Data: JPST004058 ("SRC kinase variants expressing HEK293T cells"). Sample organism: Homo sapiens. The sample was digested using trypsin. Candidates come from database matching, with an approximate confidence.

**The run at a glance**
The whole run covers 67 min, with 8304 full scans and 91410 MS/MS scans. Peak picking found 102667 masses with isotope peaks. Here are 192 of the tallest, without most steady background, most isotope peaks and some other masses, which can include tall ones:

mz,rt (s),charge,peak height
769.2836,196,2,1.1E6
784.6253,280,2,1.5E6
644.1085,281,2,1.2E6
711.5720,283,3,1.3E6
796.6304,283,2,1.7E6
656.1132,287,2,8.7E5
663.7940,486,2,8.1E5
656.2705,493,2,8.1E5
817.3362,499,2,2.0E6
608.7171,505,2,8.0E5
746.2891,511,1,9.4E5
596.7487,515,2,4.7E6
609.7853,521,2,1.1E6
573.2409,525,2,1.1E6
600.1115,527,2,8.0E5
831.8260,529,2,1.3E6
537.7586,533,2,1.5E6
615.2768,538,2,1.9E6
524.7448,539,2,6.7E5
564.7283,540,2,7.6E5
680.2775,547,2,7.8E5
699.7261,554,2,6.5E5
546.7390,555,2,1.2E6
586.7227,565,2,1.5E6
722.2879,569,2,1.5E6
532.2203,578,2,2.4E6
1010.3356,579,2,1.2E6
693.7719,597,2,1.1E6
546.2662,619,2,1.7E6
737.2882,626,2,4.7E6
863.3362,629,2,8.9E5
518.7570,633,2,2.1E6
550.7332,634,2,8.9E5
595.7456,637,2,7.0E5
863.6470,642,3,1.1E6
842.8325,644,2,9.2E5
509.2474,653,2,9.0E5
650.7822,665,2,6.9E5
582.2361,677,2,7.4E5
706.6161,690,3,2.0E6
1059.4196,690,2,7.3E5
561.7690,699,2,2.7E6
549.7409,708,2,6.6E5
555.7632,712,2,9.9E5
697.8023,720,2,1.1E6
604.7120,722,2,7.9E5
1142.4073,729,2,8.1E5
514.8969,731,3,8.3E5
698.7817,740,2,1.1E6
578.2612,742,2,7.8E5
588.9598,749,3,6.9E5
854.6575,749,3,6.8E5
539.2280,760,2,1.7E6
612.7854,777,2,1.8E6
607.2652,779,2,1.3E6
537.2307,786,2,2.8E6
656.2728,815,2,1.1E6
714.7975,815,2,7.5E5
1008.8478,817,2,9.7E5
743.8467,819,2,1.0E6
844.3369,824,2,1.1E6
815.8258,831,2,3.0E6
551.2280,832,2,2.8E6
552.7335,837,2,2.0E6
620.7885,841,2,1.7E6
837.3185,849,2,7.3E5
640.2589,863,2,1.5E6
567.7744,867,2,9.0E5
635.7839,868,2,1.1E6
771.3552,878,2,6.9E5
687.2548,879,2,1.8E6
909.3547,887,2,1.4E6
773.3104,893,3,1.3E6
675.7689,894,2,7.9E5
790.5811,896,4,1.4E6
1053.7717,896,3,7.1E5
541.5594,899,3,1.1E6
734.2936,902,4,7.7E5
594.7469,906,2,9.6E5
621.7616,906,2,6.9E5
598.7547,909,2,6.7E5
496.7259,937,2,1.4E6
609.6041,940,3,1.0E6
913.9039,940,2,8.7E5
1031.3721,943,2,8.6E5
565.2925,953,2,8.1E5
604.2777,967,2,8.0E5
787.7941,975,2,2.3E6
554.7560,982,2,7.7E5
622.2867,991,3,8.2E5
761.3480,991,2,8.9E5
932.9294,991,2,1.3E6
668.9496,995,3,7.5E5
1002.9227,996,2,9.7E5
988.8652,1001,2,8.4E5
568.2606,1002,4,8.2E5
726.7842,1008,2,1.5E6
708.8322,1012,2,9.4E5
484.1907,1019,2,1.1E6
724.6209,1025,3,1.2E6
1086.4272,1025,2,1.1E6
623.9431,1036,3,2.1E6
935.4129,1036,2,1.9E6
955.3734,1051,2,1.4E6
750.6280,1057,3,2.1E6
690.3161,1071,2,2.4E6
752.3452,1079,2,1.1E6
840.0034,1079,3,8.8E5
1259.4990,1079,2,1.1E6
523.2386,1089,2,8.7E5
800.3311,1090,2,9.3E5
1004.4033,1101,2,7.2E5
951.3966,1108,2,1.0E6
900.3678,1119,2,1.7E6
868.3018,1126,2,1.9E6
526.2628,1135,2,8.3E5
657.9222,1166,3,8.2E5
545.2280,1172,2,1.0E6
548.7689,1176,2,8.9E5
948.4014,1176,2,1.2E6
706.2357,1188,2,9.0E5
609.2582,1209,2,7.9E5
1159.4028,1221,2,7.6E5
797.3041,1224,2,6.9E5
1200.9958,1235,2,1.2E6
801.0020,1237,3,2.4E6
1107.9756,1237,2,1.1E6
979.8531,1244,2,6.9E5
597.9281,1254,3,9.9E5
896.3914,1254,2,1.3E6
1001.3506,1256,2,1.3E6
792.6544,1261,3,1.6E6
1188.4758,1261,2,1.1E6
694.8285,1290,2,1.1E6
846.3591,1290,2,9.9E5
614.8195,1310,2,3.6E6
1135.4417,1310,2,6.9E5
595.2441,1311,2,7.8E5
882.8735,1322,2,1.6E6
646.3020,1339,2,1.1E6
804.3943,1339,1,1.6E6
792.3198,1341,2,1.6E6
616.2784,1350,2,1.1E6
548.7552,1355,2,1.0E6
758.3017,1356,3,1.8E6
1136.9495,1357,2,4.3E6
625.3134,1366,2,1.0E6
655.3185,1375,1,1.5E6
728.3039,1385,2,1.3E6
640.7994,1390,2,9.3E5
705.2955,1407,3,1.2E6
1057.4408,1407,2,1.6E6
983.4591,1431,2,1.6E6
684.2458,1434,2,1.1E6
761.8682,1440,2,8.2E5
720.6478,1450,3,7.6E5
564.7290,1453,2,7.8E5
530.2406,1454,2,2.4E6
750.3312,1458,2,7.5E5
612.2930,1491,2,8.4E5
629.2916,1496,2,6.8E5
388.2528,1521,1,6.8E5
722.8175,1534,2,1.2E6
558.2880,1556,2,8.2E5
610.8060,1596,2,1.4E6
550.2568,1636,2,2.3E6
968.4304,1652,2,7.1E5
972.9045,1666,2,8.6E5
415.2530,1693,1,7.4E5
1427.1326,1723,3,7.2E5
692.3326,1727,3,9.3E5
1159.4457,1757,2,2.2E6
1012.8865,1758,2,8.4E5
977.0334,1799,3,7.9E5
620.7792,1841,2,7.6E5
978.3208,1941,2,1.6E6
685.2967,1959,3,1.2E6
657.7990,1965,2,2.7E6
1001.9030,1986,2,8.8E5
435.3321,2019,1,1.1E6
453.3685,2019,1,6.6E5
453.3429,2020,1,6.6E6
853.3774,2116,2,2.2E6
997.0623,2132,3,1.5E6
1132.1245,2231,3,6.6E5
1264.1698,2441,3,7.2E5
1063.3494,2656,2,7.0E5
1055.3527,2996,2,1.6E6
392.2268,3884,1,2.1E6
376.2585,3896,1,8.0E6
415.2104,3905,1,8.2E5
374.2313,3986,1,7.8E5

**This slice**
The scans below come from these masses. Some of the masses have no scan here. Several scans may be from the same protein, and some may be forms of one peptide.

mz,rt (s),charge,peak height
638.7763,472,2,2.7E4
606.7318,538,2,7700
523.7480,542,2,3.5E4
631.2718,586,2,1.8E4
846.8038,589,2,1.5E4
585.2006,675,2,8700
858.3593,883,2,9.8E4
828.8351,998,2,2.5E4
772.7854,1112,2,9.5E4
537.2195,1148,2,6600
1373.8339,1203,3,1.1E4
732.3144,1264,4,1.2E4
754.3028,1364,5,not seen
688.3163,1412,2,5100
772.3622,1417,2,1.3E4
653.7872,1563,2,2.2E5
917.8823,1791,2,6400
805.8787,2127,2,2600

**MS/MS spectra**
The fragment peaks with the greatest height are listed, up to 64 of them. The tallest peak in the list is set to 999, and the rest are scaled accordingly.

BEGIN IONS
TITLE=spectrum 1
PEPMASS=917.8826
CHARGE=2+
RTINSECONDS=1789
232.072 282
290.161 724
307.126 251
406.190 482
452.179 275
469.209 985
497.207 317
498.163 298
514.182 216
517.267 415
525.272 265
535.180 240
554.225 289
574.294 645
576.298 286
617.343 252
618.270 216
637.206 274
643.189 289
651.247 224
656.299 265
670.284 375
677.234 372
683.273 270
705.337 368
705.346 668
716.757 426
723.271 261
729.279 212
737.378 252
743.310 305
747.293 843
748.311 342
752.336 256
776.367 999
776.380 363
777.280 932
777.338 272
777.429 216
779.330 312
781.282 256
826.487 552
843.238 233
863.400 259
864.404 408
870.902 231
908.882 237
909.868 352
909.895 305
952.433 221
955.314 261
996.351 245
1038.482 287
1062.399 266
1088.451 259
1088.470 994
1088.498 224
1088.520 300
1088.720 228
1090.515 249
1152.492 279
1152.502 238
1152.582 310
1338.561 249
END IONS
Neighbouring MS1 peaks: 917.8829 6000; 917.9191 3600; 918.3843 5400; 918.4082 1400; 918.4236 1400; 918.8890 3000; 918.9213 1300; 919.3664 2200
Peptide matches:
* YDAFGEDSSSAMGVENR (confident, 99%)
From: Nucleolar protein 58 (NOP58, Q9Y2X3)
Assigned peaks: y4 517.267; y5 574.294; y6 705.337; y7 776.367; y8 863.400; y11 1152.492; y13 1338.561; y14(2+) 743.310; b4 497.207; b5 554.225; b6 683.273; a4 469.209; precursor-H2O(2+) 908.882

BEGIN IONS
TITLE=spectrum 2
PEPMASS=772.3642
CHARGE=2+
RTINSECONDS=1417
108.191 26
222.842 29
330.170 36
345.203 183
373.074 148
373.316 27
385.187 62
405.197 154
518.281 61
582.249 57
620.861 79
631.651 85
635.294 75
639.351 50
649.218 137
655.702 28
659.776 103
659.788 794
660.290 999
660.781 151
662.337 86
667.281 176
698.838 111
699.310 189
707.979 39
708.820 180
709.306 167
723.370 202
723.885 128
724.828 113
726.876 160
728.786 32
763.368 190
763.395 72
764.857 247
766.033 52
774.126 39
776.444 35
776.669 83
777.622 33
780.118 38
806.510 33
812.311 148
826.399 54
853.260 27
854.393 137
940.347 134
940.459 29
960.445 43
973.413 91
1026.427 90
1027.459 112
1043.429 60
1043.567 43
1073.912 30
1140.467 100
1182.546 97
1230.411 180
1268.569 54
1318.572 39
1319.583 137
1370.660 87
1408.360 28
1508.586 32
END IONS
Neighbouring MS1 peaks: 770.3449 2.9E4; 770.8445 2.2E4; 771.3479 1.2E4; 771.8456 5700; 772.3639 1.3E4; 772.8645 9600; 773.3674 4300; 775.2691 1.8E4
Peptide matches:
* KPHIYY(ph)GSLEEK (likely, 80%)
* KPHIY(ph)YGSLEEK (unlikely, 20%)
Positional isomers that this scan does not fully resolve.
From: U4/U6 small nuclear ribonucleoprotein Prp4 (PRPF4, O43172)
Assigned peaks for the first candidate: y3 405.197; y4 518.281; y6 662.337; y10 1318.572; y10(2+) 659.788; b10 1268.569; b11(2+) 699.310; y9-H2O(2+) 582.249; b3-H2O 345.203; precursor-H3PO4(2+) 723.370; y10(2+)+i 660.290

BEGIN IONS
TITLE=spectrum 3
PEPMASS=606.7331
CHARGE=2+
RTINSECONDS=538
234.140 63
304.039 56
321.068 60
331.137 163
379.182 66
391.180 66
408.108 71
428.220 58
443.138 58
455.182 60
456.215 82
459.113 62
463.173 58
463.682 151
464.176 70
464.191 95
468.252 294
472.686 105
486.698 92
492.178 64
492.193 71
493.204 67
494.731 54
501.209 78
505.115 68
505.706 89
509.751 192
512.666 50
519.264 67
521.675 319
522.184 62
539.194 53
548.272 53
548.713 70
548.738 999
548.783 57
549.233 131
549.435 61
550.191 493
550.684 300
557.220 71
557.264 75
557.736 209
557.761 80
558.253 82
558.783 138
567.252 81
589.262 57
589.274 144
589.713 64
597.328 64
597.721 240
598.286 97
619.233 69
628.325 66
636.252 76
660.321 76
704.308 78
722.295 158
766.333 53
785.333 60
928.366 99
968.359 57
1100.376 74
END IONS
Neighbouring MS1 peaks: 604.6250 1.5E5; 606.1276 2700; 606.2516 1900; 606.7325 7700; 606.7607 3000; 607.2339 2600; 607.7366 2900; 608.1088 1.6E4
Peptide matches:
* LGC(cam)C(cam)SS(ph)PHSK (likely, 80%)
* LGC(cam)C(cam)S(ph)SPHSK (unlikely, 15%)
Positional isomers that this scan does not fully resolve.
From: NEDD4-binding protein 1 (N4BP1, O75113)
Assigned peaks for the first candidate: y2 234.140; y4 468.252; y6 722.295; y8(2+) 521.675; y9(2+) 550.191; b3 331.137; y8-H3PO4(2+) 472.686; y8-H2O(2+) 512.666; y9-H3PO4(2+) 501.209; b9-H3PO4 968.359; precursor-H3PO4(2+) 557.736; precursor-H2O(2+) 597.721

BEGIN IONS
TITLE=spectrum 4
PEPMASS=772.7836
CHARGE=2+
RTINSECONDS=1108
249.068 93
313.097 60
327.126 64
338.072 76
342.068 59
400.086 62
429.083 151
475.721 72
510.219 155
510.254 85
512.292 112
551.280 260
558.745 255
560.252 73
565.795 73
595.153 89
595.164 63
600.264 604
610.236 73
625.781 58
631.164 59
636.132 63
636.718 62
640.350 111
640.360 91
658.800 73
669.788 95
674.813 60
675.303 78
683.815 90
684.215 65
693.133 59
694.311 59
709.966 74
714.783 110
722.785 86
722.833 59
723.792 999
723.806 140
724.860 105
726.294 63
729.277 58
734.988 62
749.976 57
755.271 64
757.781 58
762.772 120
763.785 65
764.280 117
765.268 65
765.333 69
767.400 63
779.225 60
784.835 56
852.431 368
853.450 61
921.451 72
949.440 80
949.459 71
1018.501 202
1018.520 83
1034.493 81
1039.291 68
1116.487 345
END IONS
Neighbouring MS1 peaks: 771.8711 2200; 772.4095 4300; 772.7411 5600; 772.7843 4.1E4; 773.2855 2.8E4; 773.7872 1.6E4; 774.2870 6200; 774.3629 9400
Peptide matches:
* SC(cam)T(ph)PS(ph)PDQISHR (probable, 90%)
* S(ph)C(cam)TPS(ph)PDQISHR (unlikely, 10%)
Positional isomers that this scan does not fully resolve.
From: Zinc finger CCCH-type antiviral protein 1 (ZC3HAV1, Q7Z2W4)
Assigned peaks for the first candidate: y4 512.292; y5 640.350; y7 852.431; y8(2+) 510.219; y9 1116.487; y9(2+) 558.745; b3 429.083; b5 693.133; y8-H3PO4 921.451; y9-H3PO4 1018.501; y10-H3PO4(2+) 600.264; b5-H3PO4 595.153; precursor-H3PO4(2+) 723.792

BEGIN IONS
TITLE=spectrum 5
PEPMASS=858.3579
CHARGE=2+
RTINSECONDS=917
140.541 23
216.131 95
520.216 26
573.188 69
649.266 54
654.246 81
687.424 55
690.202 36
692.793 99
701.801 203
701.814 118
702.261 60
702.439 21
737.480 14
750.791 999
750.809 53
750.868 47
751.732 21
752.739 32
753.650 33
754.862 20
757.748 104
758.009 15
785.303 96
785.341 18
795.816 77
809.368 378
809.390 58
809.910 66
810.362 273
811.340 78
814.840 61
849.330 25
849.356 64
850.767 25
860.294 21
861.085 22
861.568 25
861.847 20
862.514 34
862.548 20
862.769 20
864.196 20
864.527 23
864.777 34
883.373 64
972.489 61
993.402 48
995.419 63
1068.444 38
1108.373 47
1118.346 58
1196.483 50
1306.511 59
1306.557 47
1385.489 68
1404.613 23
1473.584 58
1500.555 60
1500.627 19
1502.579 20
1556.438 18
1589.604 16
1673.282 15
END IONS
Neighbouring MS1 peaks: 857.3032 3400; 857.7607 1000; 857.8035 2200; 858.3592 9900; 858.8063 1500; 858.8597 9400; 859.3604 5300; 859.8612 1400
Peptide matches:
* SKPPPTY(ph)ESEEEDK (probable, 90%)
* SKPPPTYES(ph)EEEDK (unlikely, 10%)
Positional isomers that this scan does not fully resolve.
From: Bromodomain-containing protein 4 (BRD4, O60885)
Assigned peaks for the first candidate: y4 520.216; y5 649.266; y8 1108.373; y11(2+) 702.261; y12 1500.555; y12(2+) 750.791; y13(2+) 814.840; b2 216.131; b10 1196.483; b13(2+) 785.303; y11-H2O 1385.489; precursor-H3PO4(2+) 809.368; precursor-H2O(2+) 849.356

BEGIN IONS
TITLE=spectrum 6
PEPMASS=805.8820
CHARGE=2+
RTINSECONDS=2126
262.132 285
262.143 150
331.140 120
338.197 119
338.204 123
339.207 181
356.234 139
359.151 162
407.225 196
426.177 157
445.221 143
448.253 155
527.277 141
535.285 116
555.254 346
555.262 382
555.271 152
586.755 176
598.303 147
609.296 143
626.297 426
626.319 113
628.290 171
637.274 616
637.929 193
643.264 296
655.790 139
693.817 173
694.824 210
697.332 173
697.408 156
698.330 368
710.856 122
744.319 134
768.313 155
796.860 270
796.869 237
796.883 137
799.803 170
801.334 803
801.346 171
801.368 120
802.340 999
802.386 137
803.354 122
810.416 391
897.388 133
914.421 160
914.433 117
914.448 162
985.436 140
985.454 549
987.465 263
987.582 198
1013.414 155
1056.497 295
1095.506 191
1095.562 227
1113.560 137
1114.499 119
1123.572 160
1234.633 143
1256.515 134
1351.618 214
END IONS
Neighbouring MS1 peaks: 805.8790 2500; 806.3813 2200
Peptide matches:
* (pyro)-QLLC(cam)GAAIGTHEDDK (confident, 99%)
From: Inosine-5'-monophosphate dehydrogenase 2 (IMPDH2, P12268)
Assigned peaks: y2 262.143; y5 643.264; y6 744.319; y7 801.334; y8 914.421; y9 985.454; y10 1056.497; y12(2+) 637.274; y13(2+) 693.817; b3 338.204; b5 555.262; b6 626.297; b7 697.332; b8 810.416; y3-H2O 359.151; y8-NH3 897.388; y11-H2O 1095.506; y12-NH3 1256.515; a6 598.303; precursor-H2O(2+) 796.869; int(LC(cam)G) 331.140

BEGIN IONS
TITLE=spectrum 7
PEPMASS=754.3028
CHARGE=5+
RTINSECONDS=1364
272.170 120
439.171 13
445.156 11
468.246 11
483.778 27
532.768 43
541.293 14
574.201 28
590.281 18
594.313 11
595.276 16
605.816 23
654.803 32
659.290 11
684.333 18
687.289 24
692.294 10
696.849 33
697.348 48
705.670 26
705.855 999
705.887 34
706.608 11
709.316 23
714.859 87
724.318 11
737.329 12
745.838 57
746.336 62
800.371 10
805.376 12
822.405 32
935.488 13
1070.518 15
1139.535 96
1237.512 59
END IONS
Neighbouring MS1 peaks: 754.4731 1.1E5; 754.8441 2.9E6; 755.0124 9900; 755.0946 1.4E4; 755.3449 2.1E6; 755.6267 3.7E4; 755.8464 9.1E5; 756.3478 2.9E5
Peptide matches: none found

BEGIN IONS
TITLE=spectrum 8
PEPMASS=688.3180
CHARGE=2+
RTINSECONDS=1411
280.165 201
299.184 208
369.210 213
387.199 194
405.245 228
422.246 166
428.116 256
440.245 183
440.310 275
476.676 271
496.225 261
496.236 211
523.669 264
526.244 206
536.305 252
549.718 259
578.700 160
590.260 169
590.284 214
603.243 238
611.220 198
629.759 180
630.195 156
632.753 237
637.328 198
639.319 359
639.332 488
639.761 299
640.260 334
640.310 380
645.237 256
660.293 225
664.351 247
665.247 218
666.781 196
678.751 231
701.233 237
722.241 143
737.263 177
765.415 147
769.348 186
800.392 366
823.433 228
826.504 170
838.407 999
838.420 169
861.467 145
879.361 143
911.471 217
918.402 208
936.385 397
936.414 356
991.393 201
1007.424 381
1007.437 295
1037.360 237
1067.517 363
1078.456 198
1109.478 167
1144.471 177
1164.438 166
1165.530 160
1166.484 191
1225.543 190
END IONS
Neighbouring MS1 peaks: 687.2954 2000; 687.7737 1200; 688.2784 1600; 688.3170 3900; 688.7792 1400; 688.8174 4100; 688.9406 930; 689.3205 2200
Peptide matches:
* PLSAAPVEGS(ph)PDR (confident, 99%)
From: Rab11 family-interacting protein 5 (RAB11FIP5, Q9BXF6)
Assigned peaks: y3 387.199; y5 611.220; y8 936.385; y9 1007.424; y10 1078.456; b4 369.210; b5 440.245; b8 765.415; y6-H2O 722.241; y8-H3PO4 838.407; y11-H3PO4 1067.517; b3-H2O 280.165; b5-H2O 422.246; precursor-H3PO4(2+) 639.332

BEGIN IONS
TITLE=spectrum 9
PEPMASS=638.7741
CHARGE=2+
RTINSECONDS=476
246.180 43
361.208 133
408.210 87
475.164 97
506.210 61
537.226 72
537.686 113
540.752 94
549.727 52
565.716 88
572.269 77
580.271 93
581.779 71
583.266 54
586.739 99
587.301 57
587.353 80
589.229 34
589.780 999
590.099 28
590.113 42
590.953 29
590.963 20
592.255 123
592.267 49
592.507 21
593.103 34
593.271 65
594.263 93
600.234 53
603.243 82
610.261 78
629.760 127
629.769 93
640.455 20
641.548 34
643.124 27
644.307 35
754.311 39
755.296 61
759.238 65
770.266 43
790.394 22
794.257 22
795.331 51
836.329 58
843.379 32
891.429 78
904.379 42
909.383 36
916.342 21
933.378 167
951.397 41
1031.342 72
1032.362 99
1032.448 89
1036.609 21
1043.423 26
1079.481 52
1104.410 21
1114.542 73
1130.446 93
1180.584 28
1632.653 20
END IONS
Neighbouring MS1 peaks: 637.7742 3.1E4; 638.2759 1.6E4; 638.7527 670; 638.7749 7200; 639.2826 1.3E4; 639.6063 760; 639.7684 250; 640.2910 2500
Peptide matches:
* NRHDS(ph)PEDVK (confident, 98%)
From: Stress-induced-phosphoprotein 1 (STIP1, P31948)
Assigned peaks: y2 246.180; y3 361.208; y5 587.301; y6 754.311; b3 408.210; b7 916.342; b8 1031.342; b9 1130.446; b9(2+) 565.716; b4-NH3 506.210; b5-H3PO4 592.255; b6-NH3 770.266; b8-H3PO4 933.378; b9-H3PO4 1032.448; precursor-H3PO4(2+) 589.780; precursor-H2O(2+) 629.769

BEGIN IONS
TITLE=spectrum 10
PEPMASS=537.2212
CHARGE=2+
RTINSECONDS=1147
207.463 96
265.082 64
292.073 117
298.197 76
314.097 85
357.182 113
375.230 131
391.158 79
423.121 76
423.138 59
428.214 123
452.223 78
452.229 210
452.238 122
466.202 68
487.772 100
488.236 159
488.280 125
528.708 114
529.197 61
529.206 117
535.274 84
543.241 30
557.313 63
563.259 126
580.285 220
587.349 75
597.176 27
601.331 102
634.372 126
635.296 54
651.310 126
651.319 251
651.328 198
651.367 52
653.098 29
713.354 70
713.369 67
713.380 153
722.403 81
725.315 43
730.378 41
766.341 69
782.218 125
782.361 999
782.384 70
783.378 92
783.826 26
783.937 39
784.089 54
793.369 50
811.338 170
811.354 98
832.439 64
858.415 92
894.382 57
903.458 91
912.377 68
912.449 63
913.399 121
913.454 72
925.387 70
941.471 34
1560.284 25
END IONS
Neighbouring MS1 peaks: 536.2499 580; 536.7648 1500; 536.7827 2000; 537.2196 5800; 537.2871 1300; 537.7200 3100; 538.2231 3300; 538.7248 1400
Peptide matches:
* C(cam)MMAQYNR (confident, 99%)
From: Stress-induced-phosphoprotein 1 (STIP1, P31948)
Assigned peaks: y3 452.223; y4 580.285; y5 651.319; y6 782.361; y7 913.399; b2 292.073; b3 423.121; y4-NH3 563.259; precursor-NH3(2+) 528.708; precursor-NH3(2+)+i 529.206

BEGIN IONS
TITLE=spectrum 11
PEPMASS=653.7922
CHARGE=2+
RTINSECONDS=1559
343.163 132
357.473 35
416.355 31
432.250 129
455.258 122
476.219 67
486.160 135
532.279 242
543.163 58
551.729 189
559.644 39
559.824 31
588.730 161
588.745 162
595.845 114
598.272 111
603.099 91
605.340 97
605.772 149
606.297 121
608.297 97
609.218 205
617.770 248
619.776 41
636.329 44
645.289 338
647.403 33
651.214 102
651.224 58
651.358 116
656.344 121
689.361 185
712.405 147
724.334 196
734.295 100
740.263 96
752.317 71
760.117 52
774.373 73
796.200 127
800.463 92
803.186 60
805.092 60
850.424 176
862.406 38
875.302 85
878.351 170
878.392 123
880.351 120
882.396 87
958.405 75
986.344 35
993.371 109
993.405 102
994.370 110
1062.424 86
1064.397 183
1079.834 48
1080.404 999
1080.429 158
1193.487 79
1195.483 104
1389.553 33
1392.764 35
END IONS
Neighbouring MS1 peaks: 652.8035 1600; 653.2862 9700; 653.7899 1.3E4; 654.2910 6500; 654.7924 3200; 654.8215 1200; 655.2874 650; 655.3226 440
Peptide matches:
* IISDNLTY(ph)C(cam)K (confident, 98%)
From: Nucleolar protein 58 (NOP58, Q9Y2X3)
Assigned peaks: y4 651.224; y6 878.351; y7 993.371; y8 1080.404; y9 1193.487; y9-NH3(2+) 588.730; int(DNL) 343.163; y7+i 994.370

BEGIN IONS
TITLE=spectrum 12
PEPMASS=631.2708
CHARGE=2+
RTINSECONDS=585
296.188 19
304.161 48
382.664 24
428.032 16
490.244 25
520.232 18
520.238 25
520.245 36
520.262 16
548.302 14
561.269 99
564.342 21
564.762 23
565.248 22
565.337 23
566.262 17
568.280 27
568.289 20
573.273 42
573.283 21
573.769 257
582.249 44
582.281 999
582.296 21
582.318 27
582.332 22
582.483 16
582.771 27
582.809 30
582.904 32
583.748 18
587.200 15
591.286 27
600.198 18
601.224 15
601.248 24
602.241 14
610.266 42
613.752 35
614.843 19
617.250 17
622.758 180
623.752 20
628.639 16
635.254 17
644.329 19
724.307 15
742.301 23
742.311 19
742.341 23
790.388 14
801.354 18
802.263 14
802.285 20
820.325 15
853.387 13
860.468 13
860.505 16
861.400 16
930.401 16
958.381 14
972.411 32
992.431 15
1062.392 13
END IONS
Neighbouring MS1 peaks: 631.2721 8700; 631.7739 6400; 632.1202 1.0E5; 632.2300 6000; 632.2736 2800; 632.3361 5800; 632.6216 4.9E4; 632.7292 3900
Peptide matches:
* RRFS(ph)DSEER (confident, 98%)
From: NEDD4-binding protein 1 (N4BP1, O75113)
Assigned peaks: y2 304.161; y4 520.238; y5 635.254; y6 802.263; b5 742.301; b7 958.381; y5-H2O 617.250; b2-NH3 296.188; b5-H3PO4 644.329; precursor-H3PO4(2+) 582.281; precursor-NH3(2+) 622.758

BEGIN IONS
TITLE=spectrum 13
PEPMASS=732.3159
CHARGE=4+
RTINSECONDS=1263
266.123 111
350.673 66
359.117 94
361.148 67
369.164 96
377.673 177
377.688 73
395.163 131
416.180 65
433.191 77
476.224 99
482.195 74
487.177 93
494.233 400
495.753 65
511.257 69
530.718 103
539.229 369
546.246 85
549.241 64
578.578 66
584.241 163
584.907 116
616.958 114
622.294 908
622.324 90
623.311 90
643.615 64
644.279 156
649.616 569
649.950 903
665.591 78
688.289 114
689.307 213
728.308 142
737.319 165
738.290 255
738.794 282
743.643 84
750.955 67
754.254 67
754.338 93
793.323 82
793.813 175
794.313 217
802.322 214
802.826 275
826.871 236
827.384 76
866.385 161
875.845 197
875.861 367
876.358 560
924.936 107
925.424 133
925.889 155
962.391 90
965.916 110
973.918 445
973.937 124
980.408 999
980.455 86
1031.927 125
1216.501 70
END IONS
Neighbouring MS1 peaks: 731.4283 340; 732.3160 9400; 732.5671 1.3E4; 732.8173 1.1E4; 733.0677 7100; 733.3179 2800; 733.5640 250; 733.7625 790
Peptide matches:
* HQEVQDQDPVFQGSDSSGYQS(ph)DHKK (likely, 75%)
* HQEVQDQDPVFQGSDSSGY(ph)QSDHKK (unlikely, 20%)
Positional isomers that this scan does not fully resolve.
From: DNA-directed RNA polymerase I subunit RPA43 (POLR1F, Q3B726)
Assigned peaks for the first candidate: y10 1216.501; y13(2+) 738.290; y14(2+) 802.322; y15(2+) 875.861; y15(3+) 584.241; y17(2+) 973.918; y17(3+) 649.616; b2 266.123; b3 395.163; b4 494.233; b5 622.294; b6 737.319; b6(2+) 369.164; b7(2+) 433.191; b8 980.408; b9(2+) 539.229; y13-H3PO4(2+) 689.307; y14-H2O(2+) 793.323; y14-NH3(2+) 793.813; y15-H3PO4(2+) 826.871; y17-H3PO4(2+) 924.936; b4-H2O 476.224; b8-H2O 962.391; b8-NH3(2+) 482.195; b9-NH3(2+) 530.718; int(DQD) 359.117; int(QDQD) 487.177; y17(3+)+i 649.950; y13(2+)+i 738.794; y14-NH3(2+)+i 794.313; y14(2+)+i 802.826; y15(2+)+i 876.358

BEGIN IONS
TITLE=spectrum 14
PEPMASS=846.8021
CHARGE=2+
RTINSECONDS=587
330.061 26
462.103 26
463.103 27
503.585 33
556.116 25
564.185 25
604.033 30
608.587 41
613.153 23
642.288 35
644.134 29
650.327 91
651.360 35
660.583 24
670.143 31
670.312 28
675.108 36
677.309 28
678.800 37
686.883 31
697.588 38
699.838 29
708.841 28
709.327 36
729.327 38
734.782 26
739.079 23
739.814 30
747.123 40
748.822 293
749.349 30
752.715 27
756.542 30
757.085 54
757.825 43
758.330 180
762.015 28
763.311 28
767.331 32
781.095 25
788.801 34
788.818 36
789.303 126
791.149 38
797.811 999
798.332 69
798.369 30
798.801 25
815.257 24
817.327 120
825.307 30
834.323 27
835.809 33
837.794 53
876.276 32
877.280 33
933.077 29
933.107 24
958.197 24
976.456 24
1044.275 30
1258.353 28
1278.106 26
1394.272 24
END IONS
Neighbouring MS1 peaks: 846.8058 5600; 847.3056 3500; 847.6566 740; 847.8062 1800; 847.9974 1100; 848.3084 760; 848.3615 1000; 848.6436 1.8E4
Peptide matches:
* S(ph)GS(ph)RGRDS(ph)PYQSR (unlikely, 35%)
From: Serine/arginine-rich splicing factor 9 (SRSF9, Q13242), if the peptide is right
Assigned peaks: y5 650.327; y6 817.327; y11(2+) 734.782; y12(2+) 763.311; b7 876.276; y10-H2O(2+) 642.288; precursor-H3PO4(2+) 797.811; precursor-H2O(2+) 837.794; b7+i 877.280

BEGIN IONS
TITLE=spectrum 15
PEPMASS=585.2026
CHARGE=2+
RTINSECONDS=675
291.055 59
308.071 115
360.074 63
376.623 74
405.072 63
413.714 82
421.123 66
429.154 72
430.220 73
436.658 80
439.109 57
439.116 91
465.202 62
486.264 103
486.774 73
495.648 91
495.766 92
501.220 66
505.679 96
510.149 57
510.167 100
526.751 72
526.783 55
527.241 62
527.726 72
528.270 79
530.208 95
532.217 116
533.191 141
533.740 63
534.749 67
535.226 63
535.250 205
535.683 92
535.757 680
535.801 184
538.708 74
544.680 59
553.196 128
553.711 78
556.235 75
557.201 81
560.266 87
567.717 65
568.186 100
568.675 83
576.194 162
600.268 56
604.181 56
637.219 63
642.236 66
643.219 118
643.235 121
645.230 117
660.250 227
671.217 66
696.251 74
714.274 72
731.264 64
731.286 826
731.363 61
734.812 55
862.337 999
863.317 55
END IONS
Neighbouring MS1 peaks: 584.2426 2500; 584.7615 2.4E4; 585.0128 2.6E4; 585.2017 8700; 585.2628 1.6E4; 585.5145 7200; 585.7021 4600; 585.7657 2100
Peptide matches:
* C(cam)M(ox)MAQY(ph)NR (probable, 90%)
From: Stress-induced-phosphoprotein 1 (STIP1, P31948)
Assigned peaks: y4 660.250; y5 731.286; y6 862.337; b2 308.071; b3 439.116; b4 510.149; y4-H2O 642.236; y4-NH3 643.219; y5-NH3 714.274; precursor-CH4SO(2+) 553.196; precursor-H2O(2+) 576.194

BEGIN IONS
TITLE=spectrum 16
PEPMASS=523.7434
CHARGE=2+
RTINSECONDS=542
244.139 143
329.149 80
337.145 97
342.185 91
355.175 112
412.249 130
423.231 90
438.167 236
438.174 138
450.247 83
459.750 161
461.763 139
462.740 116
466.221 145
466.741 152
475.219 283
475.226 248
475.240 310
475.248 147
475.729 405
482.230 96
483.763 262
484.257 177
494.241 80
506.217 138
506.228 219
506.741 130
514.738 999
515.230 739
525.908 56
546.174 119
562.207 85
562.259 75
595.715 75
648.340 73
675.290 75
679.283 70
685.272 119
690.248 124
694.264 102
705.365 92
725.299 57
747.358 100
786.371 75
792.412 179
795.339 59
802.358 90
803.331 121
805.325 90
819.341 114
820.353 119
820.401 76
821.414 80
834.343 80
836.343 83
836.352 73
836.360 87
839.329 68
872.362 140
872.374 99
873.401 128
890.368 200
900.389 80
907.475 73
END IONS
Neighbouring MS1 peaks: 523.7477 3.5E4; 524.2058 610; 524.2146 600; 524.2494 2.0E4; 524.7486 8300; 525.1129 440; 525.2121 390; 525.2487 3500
Peptide matches:
* RSQIYGS(ph)R (possible, 50%)
* RSQIY(ph)GSR (possible, 50%)
Positional isomers that this scan does not fully resolve.
From: X-ray repair cross-complementing protein 6 (XRCC6, P12956)
Assigned peaks for the first candidate: y4 562.207; y5 675.290; y6 803.331; y7 890.368; b2 244.139; b5 648.340; b6 705.365; b7 872.362; y7-H3PO4 792.412; b3-NH3 355.175; precursor-H2O(2+) 514.738; precursor-NH3(2+) 515.230

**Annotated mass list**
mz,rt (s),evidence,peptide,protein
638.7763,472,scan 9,NRHDS(ph)PEDVK,STIP1
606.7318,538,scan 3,LGC(cam)C(cam)SS(ph)PHSK (site uncertain),N4BP1
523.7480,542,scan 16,RSQIYGS(ph)R (site uncertain),XRCC6
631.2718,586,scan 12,RRFS(ph)DSEER,N4BP1
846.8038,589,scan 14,S(ph)GS(ph)RGRDS(ph)PYQSR (only a guess),"SRSF9, if the peptide is right"
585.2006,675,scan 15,C(cam)M(ox)MAQY(ph)NR,STIP1
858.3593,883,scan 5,SKPPPTY(ph)ESEEEDK (site uncertain),BRD4
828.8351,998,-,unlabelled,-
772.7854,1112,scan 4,SC(cam)T(ph)PS(ph)PDQISHR (site uncertain),ZC3HAV1
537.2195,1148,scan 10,C(cam)MMAQYNR,STIP1
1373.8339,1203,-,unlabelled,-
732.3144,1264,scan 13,HQEVQDQDPVFQGSDSSGYQS(ph)DHKK (site uncertain),POLR1F
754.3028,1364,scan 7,unlabelled,-
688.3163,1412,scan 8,PLSAAPVEGS(ph)PDR,RAB11FIP5
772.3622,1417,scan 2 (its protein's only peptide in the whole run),KPHIYY(ph)GSLEEK (site uncertain),PRPF4 (rests on one peptide)
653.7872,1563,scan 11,IISDNLTY(ph)C(cam)K,NOP58
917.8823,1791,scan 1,YDAFGEDSSSAMGVENR,NOP58
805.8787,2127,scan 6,(pyro)-QLLC(cam)GAAIGTHEDDK,IMPDH2

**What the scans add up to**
- Scans 1 and 11: 2 peptides of Nucleolar protein 58 (NOP58, Q9Y2X3). These scans cover residues 197-206 and 372-388 of its 529 residues.
- Scans 3 and 12: 2 peptides of NEDD4-binding protein 1 (N4BP1, O75113). These scans cover residues 285-293 and 546-555 of its 896 residues.
- Scans 9, 10 and 15: 2 peptides of Stress-induced-phosphoprotein 1 (STIP1, P31948). These scans cover residues 471-486 of its 543 residues.